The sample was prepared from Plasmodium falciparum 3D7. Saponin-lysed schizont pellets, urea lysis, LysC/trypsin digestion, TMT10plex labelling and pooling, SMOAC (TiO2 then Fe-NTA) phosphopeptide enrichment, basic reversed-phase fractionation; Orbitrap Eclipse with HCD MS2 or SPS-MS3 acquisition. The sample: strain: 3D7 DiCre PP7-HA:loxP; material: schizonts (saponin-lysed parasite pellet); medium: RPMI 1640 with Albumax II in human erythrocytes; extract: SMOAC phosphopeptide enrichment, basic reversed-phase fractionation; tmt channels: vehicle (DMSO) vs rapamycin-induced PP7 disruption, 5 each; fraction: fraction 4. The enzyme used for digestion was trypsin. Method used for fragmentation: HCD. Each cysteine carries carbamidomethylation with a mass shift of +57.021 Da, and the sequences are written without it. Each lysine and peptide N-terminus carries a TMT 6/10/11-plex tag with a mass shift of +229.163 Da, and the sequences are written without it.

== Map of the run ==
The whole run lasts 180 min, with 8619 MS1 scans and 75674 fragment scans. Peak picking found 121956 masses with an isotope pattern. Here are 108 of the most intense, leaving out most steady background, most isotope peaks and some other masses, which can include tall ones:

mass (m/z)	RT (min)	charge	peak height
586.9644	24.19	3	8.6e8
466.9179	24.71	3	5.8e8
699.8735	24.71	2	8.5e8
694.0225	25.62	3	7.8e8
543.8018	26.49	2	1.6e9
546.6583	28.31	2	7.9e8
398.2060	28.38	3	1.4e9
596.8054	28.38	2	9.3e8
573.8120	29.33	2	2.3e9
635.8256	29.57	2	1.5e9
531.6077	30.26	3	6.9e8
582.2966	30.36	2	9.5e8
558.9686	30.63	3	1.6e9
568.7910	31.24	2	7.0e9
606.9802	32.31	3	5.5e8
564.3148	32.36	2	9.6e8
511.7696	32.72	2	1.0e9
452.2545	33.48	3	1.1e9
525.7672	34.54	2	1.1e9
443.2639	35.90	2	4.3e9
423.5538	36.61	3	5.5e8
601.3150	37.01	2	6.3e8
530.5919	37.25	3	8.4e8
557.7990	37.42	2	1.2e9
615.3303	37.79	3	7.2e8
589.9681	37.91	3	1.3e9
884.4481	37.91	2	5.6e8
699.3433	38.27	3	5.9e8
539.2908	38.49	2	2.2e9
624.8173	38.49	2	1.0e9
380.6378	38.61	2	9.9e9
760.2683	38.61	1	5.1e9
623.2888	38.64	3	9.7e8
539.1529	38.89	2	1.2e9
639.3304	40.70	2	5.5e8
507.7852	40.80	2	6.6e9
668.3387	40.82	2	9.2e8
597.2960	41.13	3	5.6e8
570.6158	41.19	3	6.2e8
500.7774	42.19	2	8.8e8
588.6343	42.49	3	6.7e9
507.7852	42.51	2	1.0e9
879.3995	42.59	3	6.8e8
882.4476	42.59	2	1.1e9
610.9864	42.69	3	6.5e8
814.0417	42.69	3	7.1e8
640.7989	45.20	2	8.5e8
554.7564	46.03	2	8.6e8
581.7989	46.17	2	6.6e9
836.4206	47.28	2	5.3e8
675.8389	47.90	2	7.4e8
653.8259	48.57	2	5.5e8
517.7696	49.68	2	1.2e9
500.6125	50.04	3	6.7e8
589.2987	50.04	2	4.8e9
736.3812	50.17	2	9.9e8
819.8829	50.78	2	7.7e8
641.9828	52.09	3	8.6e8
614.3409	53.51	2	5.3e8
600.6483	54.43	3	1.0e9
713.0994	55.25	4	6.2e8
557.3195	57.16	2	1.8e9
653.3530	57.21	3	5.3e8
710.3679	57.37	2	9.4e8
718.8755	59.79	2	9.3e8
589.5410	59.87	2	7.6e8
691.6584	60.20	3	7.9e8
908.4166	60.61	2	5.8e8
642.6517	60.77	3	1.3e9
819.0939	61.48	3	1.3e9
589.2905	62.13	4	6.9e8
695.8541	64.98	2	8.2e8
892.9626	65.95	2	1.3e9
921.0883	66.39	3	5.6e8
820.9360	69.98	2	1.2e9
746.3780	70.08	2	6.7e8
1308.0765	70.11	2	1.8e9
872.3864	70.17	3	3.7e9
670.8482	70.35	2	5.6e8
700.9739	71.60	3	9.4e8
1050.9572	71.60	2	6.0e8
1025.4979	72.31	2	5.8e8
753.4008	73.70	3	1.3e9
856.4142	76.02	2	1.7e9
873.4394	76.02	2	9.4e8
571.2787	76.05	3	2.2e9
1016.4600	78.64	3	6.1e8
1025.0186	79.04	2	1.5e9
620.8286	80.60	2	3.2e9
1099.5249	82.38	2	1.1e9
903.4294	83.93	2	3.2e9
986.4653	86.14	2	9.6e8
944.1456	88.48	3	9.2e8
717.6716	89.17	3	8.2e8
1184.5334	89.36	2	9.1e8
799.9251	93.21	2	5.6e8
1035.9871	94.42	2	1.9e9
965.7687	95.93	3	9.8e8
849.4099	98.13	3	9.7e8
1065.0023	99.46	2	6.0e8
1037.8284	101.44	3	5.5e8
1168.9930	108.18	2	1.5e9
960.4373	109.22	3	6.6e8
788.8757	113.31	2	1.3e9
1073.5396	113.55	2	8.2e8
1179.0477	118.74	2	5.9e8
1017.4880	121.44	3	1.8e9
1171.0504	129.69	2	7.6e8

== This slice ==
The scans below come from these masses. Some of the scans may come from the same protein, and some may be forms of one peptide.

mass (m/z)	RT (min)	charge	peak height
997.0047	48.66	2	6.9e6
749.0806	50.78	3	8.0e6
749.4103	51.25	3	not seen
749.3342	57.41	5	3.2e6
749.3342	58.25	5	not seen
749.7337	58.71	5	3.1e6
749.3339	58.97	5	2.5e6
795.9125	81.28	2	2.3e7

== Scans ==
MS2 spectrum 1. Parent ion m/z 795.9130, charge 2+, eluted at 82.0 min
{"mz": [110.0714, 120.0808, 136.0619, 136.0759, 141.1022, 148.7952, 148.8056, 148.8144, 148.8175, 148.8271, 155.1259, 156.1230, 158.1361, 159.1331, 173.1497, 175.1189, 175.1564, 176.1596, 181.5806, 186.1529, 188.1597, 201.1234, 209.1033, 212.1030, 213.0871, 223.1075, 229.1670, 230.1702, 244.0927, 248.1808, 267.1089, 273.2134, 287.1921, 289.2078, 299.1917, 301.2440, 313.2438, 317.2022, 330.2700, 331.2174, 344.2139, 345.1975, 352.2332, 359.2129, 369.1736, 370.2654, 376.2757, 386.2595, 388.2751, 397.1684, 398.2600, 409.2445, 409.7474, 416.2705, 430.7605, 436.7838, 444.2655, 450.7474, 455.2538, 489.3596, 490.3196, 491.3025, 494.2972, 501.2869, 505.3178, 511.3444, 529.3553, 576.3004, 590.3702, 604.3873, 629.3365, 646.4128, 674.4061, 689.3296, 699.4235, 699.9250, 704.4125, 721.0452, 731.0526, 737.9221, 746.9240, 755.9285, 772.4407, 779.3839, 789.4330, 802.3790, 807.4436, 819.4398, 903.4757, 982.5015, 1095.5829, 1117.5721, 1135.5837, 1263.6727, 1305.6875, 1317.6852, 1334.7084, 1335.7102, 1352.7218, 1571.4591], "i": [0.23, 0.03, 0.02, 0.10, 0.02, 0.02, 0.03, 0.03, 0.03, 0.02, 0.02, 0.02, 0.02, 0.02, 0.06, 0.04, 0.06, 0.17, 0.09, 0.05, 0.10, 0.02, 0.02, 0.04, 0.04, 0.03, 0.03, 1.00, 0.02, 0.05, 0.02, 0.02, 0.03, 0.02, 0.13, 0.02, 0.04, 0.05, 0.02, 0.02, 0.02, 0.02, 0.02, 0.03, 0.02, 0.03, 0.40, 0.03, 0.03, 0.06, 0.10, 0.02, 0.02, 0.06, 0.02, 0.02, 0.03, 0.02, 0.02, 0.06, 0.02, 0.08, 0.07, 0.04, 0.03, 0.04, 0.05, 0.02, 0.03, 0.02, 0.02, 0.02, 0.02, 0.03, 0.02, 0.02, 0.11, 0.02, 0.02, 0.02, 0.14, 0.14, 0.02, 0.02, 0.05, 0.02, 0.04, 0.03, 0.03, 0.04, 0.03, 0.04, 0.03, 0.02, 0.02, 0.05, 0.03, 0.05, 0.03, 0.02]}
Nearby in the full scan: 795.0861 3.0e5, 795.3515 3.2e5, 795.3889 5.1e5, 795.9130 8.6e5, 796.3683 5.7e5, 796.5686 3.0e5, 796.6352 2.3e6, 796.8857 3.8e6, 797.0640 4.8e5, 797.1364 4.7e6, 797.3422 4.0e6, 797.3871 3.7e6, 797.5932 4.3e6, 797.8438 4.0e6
First choice: S(ph)VLYDNVDK
How sure: 0.99
Peak assignments:
whole tag	230.1702
y1	376.2757
parent-98^2+	746.9240
y4	704.4125
imm. Y	136.0759
b2-98	398.2600
y2	491.3025
b1	397.1684
b5-98	789.4330
b8-98	1117.5721
b3-98	511.3444
y6	982.5015
y3	590.3702
y5	819.4398
b6-98	903.4757
y7	1095.5829
b4-98	674.4061
a1	369.1736

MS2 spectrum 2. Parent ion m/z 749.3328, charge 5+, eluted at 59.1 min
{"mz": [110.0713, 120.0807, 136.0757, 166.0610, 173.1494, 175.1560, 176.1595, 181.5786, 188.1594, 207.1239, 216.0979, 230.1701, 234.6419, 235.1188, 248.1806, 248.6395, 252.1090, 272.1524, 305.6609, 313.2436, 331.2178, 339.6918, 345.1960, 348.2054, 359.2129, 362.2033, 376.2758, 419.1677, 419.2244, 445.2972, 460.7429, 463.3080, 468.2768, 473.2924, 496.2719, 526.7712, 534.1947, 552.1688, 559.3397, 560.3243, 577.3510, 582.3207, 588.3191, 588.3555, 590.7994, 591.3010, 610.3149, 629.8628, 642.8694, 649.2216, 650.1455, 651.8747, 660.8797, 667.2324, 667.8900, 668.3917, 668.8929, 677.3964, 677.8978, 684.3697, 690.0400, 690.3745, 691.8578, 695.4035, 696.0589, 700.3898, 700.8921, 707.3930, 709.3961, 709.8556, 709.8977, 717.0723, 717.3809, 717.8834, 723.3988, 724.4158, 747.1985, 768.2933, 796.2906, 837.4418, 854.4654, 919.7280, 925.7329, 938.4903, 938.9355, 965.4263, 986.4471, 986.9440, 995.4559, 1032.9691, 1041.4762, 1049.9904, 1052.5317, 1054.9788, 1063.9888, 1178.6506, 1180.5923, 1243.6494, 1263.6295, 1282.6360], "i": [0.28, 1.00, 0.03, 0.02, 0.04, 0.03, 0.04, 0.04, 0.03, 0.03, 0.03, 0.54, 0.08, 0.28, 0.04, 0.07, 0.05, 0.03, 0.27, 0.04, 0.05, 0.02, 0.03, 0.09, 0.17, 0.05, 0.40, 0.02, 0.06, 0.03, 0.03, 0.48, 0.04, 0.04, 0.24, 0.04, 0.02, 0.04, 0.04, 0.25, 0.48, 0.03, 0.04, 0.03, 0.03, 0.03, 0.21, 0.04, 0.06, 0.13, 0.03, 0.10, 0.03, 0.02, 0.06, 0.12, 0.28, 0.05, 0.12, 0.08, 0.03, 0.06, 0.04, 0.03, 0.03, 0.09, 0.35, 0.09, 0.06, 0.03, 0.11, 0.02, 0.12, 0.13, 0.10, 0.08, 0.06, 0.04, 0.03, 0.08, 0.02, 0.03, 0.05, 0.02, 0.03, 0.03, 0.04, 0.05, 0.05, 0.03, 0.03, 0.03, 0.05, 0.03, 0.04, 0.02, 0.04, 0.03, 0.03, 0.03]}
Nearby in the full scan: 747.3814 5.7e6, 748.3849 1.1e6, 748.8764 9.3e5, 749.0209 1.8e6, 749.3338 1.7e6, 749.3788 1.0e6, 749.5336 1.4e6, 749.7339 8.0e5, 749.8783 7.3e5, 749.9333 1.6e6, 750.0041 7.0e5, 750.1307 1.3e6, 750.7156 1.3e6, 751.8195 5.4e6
First choice: EHNINTNQTHNNNNNHPHS(ph)DDDFFNSK
How sure: 0.90
Other contenders: EHNINTNQT(ph)HNNNNNHPHSDDDFFNSK (prob. 0.10)
These differ only in where the modification sits.
Peak assignments for the first candidate:
imm. F	120.0807
whole tag	230.1701
y2	463.3080
y3	577.3510
y1	376.2758
int HP	235.1188
imm. H	110.0713
b3^2+	305.6609
y3-17	560.3243
b2	496.2719
b3	610.3149
b1	359.2129
b4	723.3988
y4-17	707.3930
y4	724.4158
b5	837.4418
b2^2+	248.6395
int PHS(ph)DDD	747.1985
b5^2+	419.2244
a1	331.2178
int HN	252.1090
b4^2+	362.2033
b15-17^2+ isotope	986.9440
b7	1052.5317
a2	468.2768
b7^2+	526.7712
b8	1180.5923
y3-18	559.3397
b15-17^2+	986.4471
y2-18	445.2972
int HP-28	207.1239
b8^2+ isotope	591.3010
b16-17^2+	1054.9788
a3	582.3207
b10^2+	709.8556
b9-18	1263.6295
b8^2+	590.7994
b6-18^2+	460.7429
a4	695.4035
int NT	216.0979
y5-17	854.4654
b6	938.4903

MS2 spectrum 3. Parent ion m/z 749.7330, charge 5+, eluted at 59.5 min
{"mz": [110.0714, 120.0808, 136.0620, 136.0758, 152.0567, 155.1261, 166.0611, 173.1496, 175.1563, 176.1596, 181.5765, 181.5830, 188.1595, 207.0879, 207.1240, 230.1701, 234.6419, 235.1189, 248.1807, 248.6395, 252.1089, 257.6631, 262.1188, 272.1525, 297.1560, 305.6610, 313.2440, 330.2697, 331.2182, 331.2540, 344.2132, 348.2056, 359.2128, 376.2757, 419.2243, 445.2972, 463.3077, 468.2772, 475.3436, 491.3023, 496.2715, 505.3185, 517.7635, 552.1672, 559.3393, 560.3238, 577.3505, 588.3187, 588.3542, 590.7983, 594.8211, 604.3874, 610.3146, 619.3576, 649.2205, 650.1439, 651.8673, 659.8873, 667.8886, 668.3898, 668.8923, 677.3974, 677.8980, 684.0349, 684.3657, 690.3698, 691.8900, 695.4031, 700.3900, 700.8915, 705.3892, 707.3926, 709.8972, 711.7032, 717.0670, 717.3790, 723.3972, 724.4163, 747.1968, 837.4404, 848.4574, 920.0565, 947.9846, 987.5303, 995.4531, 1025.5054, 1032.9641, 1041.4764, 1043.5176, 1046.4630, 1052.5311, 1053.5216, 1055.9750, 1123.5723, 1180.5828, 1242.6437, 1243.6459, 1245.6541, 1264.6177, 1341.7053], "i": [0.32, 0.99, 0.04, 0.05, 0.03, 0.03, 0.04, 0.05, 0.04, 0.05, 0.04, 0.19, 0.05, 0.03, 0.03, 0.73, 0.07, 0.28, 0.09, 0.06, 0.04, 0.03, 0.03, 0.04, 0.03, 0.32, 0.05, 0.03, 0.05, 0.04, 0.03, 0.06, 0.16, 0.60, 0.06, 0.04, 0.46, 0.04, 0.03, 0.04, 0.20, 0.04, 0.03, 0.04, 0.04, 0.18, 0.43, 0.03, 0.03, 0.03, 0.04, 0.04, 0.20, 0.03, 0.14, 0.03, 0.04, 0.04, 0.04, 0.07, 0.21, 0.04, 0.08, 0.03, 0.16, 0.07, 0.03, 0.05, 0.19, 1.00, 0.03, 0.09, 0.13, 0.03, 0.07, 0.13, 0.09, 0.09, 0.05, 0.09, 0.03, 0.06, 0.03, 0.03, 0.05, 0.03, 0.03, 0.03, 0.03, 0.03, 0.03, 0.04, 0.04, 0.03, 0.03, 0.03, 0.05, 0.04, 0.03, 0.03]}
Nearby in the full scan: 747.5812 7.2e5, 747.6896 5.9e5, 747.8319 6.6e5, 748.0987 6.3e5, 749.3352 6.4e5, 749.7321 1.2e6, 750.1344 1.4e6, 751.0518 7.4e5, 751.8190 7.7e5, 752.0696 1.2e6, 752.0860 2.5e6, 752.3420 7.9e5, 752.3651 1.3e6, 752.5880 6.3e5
First choice: EHNINTNQTHNNNNNHPHS(ph)DDDFFNSK with an M+2 precursor
How sure: 0.45
Other contenders: EHNINTNQT(ph)HNNNNNHPHSDDDFFNSK with an M+2 precursor (prob. 0.10); EHNINTNQT(ph)HNNNNN(deam)HPHSDDDFFNSK with an M+1 precursor (prob. 0.05); EHNINTNQT(ph)HN(deam)NNNNHPHSDDDFFNSK with an M+1 precursor (prob. 0.05)
Peak assignments for the first candidate:
imm. F	120.0808
whole tag	230.1701
y1	376.2757
y2	463.3077
y3	577.3505
b3^2+	305.6610
imm. H	110.0714
int HP	235.1189
b2	496.2715
b3	610.3146
y3-17	560.3238
b1	359.2128
b4	723.3972
y4-17	707.3926
b5	837.4404
y4	724.4163
b2^2+	248.6395
b5^2+	419.2243
a4	695.4031
a1	331.2182
int PHS(ph)DDD	747.1968
int HN	252.1089
y3-18	559.3393
a2	468.2772
y2-18	445.2972
b7-18^2+	517.7635
int HP-28	207.1240
b7	1052.5311
int FN	262.1188
b8^2+	590.7983
b4-18	705.3892
b9-17	1264.6177
b8	1180.5828

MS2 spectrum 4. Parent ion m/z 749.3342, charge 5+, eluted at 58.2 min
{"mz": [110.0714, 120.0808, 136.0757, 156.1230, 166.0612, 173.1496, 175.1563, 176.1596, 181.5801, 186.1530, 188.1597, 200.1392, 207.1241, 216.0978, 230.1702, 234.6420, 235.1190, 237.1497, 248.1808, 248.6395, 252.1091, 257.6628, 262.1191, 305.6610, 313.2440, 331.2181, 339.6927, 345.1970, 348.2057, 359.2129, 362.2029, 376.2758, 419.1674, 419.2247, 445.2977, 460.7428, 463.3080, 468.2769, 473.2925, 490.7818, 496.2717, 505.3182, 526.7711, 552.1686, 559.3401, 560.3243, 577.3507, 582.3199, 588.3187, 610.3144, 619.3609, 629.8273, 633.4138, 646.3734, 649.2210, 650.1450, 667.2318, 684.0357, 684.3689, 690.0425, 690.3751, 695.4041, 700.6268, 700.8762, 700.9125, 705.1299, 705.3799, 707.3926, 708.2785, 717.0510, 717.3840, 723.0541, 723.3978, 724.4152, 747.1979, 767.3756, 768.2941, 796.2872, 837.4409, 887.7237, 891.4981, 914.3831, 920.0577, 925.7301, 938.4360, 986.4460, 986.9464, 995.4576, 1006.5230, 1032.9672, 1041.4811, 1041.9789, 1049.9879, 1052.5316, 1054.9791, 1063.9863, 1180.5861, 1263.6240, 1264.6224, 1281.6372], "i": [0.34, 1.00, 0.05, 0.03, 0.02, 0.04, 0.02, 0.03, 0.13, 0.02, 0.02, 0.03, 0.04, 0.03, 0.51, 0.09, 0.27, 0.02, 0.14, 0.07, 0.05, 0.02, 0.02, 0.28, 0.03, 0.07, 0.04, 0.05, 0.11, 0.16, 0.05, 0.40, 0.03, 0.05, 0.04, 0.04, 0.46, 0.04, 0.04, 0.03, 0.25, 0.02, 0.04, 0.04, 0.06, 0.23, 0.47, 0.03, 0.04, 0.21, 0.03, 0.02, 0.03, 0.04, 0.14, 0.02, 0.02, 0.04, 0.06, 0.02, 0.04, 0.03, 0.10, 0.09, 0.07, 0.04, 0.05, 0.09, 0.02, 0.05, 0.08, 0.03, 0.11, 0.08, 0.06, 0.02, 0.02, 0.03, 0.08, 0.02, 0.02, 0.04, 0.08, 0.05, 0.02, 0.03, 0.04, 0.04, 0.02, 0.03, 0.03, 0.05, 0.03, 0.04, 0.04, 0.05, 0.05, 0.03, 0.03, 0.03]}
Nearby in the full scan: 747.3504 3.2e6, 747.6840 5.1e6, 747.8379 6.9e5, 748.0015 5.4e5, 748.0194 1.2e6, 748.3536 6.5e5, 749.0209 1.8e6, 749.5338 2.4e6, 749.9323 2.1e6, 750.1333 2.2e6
The same precursor as scan 2. The peaks in common include scan 2's b5^2+, b7, b7^2+, b8, y1, y2, y3 and y4.
First choice: EHNINTNQTHNNNNNHPHS(ph)DDDFFNSK
How sure: 0.85
Peak assignments:
imm. F	120.0808
whole tag	230.1702
y3	577.3507
y2	463.3080
y1	376.2758
imm. H	110.0714
b3^2+	305.6610
int HP	235.1190
b2	496.2717
y3-17	560.3243
b3	610.3144
b1	359.2129
b4	723.3978
y4-17	707.3926
y4	724.4152
b5	837.4409
b2^2+	248.6395
a1	331.2181
y3-18	559.3401
int PHS(ph)DDD	747.1979
b5^2+	419.2247
int HN	252.1091
b4^2+	362.2029
b8	1180.5861
b15-17^2+ isotope	986.9464
a2	468.2769
y2-18	445.2977
b7	1052.5316
int HP-28	207.1241
b16-17^2+	1054.9791
b6-18^2+	460.7428
b7^2+	526.7711
a4	695.4041
b9	1281.6372
int NT	216.0978
a3	582.3199
b9-17	1264.6224
b15-17^2+	986.4460
b9-18	1263.6240
int FN	262.1191

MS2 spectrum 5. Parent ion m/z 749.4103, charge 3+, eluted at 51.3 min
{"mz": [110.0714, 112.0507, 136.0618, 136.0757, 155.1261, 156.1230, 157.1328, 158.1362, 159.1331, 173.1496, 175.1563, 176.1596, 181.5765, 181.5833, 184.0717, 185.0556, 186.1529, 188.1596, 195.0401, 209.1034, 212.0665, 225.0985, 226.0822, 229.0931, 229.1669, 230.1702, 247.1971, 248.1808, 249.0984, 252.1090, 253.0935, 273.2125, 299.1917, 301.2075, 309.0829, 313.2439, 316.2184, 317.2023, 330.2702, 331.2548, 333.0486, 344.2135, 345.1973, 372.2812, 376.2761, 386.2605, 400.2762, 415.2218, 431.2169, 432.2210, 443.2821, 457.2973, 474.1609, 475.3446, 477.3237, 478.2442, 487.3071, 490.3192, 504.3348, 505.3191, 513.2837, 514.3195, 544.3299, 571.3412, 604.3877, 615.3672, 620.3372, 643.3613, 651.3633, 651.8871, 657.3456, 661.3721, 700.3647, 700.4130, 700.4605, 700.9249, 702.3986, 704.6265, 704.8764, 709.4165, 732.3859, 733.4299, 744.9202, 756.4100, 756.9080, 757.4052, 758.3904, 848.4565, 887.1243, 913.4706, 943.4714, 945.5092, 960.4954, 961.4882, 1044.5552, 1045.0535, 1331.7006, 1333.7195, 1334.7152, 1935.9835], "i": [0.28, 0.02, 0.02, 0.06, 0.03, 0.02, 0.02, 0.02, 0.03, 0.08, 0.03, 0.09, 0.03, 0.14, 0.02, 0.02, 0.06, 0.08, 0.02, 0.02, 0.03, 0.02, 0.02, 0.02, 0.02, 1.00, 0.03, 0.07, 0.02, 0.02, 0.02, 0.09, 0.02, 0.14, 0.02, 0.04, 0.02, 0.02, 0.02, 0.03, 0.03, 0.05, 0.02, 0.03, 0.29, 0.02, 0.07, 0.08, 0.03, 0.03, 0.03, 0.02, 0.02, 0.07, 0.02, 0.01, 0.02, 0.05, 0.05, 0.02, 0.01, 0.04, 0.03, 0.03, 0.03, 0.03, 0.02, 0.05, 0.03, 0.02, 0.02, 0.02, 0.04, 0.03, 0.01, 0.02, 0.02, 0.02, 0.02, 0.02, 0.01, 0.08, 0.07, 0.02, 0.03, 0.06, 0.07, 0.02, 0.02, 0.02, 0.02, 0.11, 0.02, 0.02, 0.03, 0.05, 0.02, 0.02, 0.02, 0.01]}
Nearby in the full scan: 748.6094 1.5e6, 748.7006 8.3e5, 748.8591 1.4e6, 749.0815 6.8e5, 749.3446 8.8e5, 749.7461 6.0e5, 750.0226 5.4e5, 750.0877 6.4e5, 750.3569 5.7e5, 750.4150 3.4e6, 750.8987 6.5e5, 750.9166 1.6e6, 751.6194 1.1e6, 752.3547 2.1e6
First choice: AVNEN(deam)GEKPDEEVK
How sure: 0.90
Other contenders: AVNENGEKPDEEVK with an M+1 precursor (prob. 0.05)
Deamidation and a 13C precursor both add about 1 Da.
Peak assignments for the first candidate:
whole tag	230.1702
y1	376.2761
b1	301.2075
y6	945.5092
a1	273.2125
y4	733.4299
b2	400.2762
b5	758.3904
y2	475.3446
y9^2+	744.9202
b10^2+	757.4052
b4	643.3613
b3	514.3195
a2	372.2812
y3	604.3877
int GEK	544.3299
a4	615.3672
b8^2+	651.3633
y7^2+	651.8871
y5	848.4565

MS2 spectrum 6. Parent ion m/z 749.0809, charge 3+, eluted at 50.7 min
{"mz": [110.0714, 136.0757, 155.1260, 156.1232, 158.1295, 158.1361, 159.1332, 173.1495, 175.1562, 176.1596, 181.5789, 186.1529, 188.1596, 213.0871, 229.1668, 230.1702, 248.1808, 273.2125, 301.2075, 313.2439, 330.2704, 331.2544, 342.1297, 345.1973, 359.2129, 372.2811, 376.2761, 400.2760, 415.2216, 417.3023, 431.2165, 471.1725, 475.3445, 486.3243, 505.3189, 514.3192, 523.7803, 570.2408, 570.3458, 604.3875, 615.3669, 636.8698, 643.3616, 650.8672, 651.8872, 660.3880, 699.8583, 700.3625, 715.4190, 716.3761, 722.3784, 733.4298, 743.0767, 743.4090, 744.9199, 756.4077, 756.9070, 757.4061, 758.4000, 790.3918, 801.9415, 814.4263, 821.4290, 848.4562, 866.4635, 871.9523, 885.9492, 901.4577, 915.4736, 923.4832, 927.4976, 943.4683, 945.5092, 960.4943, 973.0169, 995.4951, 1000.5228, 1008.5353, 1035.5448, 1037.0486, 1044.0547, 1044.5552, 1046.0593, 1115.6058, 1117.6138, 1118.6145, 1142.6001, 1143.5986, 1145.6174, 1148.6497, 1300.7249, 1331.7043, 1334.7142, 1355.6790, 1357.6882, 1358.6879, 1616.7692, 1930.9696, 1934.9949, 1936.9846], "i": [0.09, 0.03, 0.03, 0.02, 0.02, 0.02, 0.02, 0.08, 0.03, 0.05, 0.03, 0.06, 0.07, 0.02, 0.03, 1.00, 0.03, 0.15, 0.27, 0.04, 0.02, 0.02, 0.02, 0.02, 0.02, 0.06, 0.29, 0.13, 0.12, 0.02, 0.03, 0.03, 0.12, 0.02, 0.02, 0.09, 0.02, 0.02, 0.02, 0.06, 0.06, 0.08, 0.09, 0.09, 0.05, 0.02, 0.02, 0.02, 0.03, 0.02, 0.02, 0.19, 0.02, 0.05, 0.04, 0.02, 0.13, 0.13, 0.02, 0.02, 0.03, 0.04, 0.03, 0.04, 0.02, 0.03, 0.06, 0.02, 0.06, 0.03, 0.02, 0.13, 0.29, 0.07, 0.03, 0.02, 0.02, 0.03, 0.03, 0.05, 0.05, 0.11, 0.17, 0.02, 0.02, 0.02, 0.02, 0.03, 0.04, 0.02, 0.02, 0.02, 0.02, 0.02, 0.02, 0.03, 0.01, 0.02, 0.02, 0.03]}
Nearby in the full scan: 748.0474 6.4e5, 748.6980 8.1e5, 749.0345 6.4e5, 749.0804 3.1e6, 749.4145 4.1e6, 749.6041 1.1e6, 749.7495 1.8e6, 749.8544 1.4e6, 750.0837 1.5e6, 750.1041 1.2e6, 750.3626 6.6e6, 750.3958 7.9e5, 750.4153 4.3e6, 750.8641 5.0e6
Relative to scan 5, this peptide measures about 0.99 Da lighter. The peaks in common include that scan's y1, y2, y3, y4, y5, y6, y7^2+ and y9^2+. Moved by the same mass, divided by the ion's charge: scan 5's b5 to 757.4061, b8^2+ to 650.8672, b10^2+ to 756.9070.
First choice: AVNENGEKPDEEVK
How sure: 0.99
Peak assignments:
whole tag	230.1702
y6	945.5092
y1	376.2761
b1	301.2075
y4	733.4298
a1	273.2125
b5	757.4061
b10^2+	756.9070
b7	943.4683
b2	400.2760
y2	475.3445
b8^2+	650.8672
b4	643.3616
b3	514.3192
y3	604.3875
a2	372.2811
a7	915.4736
b12^2+	885.9492
a4	615.3669
y7^2+	651.8872
parent-17^3+	743.4090
b6	814.4263
y9^2+	744.9199
y5	848.4562
y12^2+	923.4832
int PDEE	471.1725
b11^2+	821.4290
y4-18	715.4190
y10^2+	801.9415
y13^2+	973.0169
y6-18	927.4976
int PDE	342.1297
y11^2+	866.4635
int KPD	570.3458
a3	486.3243
parent-18^3+	743.0767
int PDEEV	570.2408
b8	1300.7249
int PD	213.0871

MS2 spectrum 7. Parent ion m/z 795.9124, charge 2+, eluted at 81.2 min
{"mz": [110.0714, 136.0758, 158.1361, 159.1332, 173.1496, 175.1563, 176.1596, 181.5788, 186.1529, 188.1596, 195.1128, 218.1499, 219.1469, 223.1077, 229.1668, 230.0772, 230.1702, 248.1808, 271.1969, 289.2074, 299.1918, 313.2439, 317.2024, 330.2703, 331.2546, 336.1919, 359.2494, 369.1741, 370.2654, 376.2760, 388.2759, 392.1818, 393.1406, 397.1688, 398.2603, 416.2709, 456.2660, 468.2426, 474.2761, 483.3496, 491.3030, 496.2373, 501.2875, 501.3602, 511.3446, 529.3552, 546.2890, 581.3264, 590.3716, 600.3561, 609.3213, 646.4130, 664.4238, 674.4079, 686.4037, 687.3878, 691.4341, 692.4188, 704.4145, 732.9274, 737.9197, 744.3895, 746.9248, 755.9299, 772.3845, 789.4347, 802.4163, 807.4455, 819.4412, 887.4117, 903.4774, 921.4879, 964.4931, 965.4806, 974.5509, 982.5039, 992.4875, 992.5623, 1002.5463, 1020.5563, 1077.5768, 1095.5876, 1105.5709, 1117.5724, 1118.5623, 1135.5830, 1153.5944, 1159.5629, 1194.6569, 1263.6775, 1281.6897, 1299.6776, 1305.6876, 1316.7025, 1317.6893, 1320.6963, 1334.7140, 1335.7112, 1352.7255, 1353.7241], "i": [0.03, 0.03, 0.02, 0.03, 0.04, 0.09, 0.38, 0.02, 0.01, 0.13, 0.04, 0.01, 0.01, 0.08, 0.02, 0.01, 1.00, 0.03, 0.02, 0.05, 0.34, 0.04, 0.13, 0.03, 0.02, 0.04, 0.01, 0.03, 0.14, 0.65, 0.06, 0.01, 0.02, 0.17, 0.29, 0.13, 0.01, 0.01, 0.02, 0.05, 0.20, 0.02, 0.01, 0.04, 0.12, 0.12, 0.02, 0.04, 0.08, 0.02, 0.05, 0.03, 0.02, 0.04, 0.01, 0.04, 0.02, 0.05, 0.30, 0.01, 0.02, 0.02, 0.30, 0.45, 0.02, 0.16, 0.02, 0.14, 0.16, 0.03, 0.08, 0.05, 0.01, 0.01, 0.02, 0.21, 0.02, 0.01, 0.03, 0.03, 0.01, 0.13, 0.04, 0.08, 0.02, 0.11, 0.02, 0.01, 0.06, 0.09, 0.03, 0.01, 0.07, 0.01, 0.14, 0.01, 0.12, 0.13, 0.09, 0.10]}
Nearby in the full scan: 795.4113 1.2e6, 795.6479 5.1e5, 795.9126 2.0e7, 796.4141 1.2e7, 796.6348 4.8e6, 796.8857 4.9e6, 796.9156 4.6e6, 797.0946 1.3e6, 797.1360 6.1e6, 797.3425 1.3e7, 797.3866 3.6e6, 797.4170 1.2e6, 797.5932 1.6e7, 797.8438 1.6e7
The same precursor as scan 1. Shared peaks include scan 1's b1, y1, y2, y3, y4, y5, y6 and y7.
First choice: S(ph)VLYDNVDK
How sure: 0.99
Peak assignments:
whole tag	230.1702
y1	376.2760
y4	704.4145
parent-98^2+	746.9248
b2-98	398.2603
y6	982.5039
y2	491.3030
b1	397.1688
b5-98	789.4347
y5	819.4412
y7	1095.5876
b3-98	511.3446
b8-98	1117.5724
y3	590.3716
b6-98	903.4774
y8	1194.6569
b3	609.3213
y4-17	687.3878
b4-98	674.4079
a3	581.3264
imm. Y	136.0758
a1	369.1741
b7-98	1002.5463
b5	887.4117
int YDN	393.1406
b2	496.2373
y2-17	474.2761
y5-17	802.4163
b4	772.3845
a4	744.3895
y6-17	965.4806
y1-17	359.2494
y7-18	1077.5768
int LYD	392.1818
a2	468.2426
y6-18	964.4931
y4-18	686.4037

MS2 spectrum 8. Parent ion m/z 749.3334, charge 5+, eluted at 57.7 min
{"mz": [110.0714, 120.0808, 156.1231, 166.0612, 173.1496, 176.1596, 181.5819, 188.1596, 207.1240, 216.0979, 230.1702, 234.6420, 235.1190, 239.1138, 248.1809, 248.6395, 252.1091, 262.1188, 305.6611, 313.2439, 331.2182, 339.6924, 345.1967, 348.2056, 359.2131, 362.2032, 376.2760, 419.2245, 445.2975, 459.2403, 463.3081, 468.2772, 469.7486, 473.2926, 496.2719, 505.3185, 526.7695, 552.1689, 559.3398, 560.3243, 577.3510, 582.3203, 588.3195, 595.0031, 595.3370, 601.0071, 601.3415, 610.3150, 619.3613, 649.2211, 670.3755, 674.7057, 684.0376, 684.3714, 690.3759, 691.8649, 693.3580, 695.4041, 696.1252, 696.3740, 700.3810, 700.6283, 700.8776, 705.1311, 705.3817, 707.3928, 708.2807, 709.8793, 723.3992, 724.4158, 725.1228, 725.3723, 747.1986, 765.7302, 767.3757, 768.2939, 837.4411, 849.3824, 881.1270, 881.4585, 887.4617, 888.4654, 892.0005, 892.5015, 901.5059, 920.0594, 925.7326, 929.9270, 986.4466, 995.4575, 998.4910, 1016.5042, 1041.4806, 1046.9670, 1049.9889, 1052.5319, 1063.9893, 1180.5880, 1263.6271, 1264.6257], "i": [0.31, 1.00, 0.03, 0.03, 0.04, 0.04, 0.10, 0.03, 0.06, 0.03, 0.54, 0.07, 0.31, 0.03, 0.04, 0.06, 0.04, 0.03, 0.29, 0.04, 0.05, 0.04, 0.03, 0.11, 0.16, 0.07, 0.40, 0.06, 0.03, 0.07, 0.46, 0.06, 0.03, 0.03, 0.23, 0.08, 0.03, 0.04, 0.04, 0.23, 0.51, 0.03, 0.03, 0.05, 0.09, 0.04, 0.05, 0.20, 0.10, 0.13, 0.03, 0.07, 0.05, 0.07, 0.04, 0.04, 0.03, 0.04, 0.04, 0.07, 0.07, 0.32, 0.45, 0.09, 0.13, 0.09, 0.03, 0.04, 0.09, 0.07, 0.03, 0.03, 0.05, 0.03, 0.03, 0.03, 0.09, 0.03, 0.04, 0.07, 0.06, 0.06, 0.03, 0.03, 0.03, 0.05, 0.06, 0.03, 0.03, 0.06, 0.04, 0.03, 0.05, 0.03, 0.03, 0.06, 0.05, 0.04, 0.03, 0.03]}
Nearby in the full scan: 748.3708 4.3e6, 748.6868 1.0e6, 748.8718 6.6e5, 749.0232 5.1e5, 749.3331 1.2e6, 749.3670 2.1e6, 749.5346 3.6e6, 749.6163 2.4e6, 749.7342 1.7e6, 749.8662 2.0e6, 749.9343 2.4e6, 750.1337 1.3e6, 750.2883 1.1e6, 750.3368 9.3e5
Same precursor as scan 2. Shared peaks include that scan's b5^2+, b7, b7^2+, b8, y1, y2, y3 and y4.
First choice: EHNINTNQTHNNNNNHPHS(ph)DDDFFNSK
How sure: 0.65
Other contenders: EHNINTNQT(ph)HNNNNNHPHSDDDFFNSK (prob. 0.25)
These differ only in where the modification sits.
Peak assignments for the first candidate:
imm. F	120.0808
whole tag	230.1702
y3	577.3510
y2	463.3081
y1	376.2760
int HP	235.1190
imm. H	110.0714
b3^2+	305.6611
y3-17	560.3243
b2	496.2719
b3	610.3150
b1	359.2131
b4-18	705.3817
b4	723.3992
b5	837.4411
y4-17	707.3928
y4	724.4158
b4^2+	362.2032
b5^2+	419.2245
b2^2+	248.6395
int HP-28	207.1240
a2	468.2772
b7	1052.5319
a1	331.2182
int PHS(ph)DDD	747.1986
int HN	252.1091
b8	1180.5880
y3-18	559.3398
a4	695.4041
b9-18 isotope	1264.6257
b15-17^2+	986.4466
int TH	239.1138
a3	582.3203
y2-18	445.2975
int FN	262.1188
int NT	216.0979
b9-18	1263.6271
b7^2+	526.7695
b6^2+	469.7486

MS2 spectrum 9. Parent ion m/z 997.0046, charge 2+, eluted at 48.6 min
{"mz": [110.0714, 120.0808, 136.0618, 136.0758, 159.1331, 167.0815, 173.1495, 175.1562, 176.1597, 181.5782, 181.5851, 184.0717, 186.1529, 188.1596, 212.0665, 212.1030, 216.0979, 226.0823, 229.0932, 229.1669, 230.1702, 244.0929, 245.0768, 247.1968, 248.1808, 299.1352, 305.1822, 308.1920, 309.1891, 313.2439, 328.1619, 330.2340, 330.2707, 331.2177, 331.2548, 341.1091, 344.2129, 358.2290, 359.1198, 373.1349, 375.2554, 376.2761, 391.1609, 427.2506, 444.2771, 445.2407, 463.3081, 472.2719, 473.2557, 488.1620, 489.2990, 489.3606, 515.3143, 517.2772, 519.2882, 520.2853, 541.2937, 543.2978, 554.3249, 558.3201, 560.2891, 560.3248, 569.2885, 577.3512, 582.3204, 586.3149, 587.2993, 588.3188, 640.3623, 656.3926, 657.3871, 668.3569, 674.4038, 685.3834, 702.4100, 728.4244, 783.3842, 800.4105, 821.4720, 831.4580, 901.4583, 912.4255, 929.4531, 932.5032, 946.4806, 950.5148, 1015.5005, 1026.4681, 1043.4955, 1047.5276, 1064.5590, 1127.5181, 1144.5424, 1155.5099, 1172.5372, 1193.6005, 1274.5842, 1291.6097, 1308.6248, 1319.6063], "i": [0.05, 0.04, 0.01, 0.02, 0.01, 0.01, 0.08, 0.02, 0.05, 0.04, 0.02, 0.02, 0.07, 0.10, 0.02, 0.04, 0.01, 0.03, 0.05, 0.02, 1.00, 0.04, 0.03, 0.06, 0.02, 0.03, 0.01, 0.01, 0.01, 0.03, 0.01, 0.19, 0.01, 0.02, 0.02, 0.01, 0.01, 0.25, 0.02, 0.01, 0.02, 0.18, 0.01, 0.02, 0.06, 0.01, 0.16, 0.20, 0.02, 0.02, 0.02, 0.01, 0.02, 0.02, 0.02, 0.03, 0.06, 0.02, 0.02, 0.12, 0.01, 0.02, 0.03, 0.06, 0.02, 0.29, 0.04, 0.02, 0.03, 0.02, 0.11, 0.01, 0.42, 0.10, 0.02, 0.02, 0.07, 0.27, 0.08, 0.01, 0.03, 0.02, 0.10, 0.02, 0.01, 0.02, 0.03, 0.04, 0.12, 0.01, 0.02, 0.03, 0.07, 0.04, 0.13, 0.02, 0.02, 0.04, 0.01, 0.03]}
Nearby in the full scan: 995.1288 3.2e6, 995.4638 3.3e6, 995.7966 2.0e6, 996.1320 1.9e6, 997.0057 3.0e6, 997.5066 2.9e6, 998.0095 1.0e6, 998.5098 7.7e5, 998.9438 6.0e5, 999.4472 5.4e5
First choice: QNNVDENEFPNSK
How sure: 0.99
Peak assignments:
whole tag	230.1702
y4	674.4038
b3	586.3149
b5	800.4105
b1	358.2290
b2	472.2719
a1	330.2340
y1	376.2761
y2	463.3081
b8	1172.5372
a3	558.3201
b7	1043.4955
a4	657.3871
b4	685.3834
b6	929.4531
y5	821.4720
a8	1144.5424
b5-17	783.3842
y3	577.3512
a2	444.2771
int NN	229.0932
y9-17	1291.6097
b7-17	1026.4681
int PN	212.1030
imm. F	120.0808
int EN	244.0929
b8-17	1155.5099
a7	1015.5005
a6	901.4583
int EN-18	226.0823
b3-17	569.2885
int DE	245.0768
b9	1319.6063
int PNS	299.1352
int DEN	359.1198
y4-18	656.3926
y3-17	560.3248
y6-18	932.5032
y6	950.5148
b6-17	912.4255
y8	1193.6005
int DENE	488.1620
y7	1064.5590
int NEF	391.1609
int EN-28	216.0979
y9	1308.6248
int NNV	328.1619
b4-17	668.3569
int ENE	373.1349
int DEN-18	341.1091
y7-17	1047.5276

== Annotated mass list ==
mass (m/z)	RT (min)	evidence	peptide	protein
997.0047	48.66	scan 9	QNNVDENEFPNSK	ALBA4
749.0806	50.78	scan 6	AVNENGEKPDEEVK	ALBA4
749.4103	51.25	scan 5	AVNEN(deam)GEKPDEEVK	ALBA4
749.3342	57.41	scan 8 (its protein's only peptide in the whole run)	EHNINTNQTHNNNNNHPHS(ph)DDDFFNSK (site uncertain)	Ribonucleases P/MRP protein subunit POP1, putative (C0H4M3) (rests on one peptide)
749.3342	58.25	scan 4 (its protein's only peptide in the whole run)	EHNINTNQTHNNNNNHPHS(ph)DDDFFNSK	Ribonucleases P/MRP protein subunit POP1, putative (C0H4M3) (rests on one peptide)
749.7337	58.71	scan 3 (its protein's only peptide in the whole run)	EHNINTNQTHNNNNNHPHS(ph)DDDFFNSK with an M+2 precursor (only a guess)	Ribonucleases P/MRP protein subunit POP1, putative (C0H4M3), if the peptide is right (rests on one peptide)
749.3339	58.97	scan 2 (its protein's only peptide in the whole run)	EHNINTNQTHNNNNNHPHS(ph)DDDFFNSK (site uncertain)	Ribonucleases P/MRP protein subunit POP1, putative (C0H4M3) (rests on one peptide)
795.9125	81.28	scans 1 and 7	S(ph)VLYDNVDK	ALBA4

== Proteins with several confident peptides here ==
- Scans 1, 5, 6, 7 and 9: 3 peptides of DNA/RNA-binding protein ALBA4 (ALBA4, A0A5K1K8Y8). These scans cover residues 11-23 and 185-207 of its 372 residues.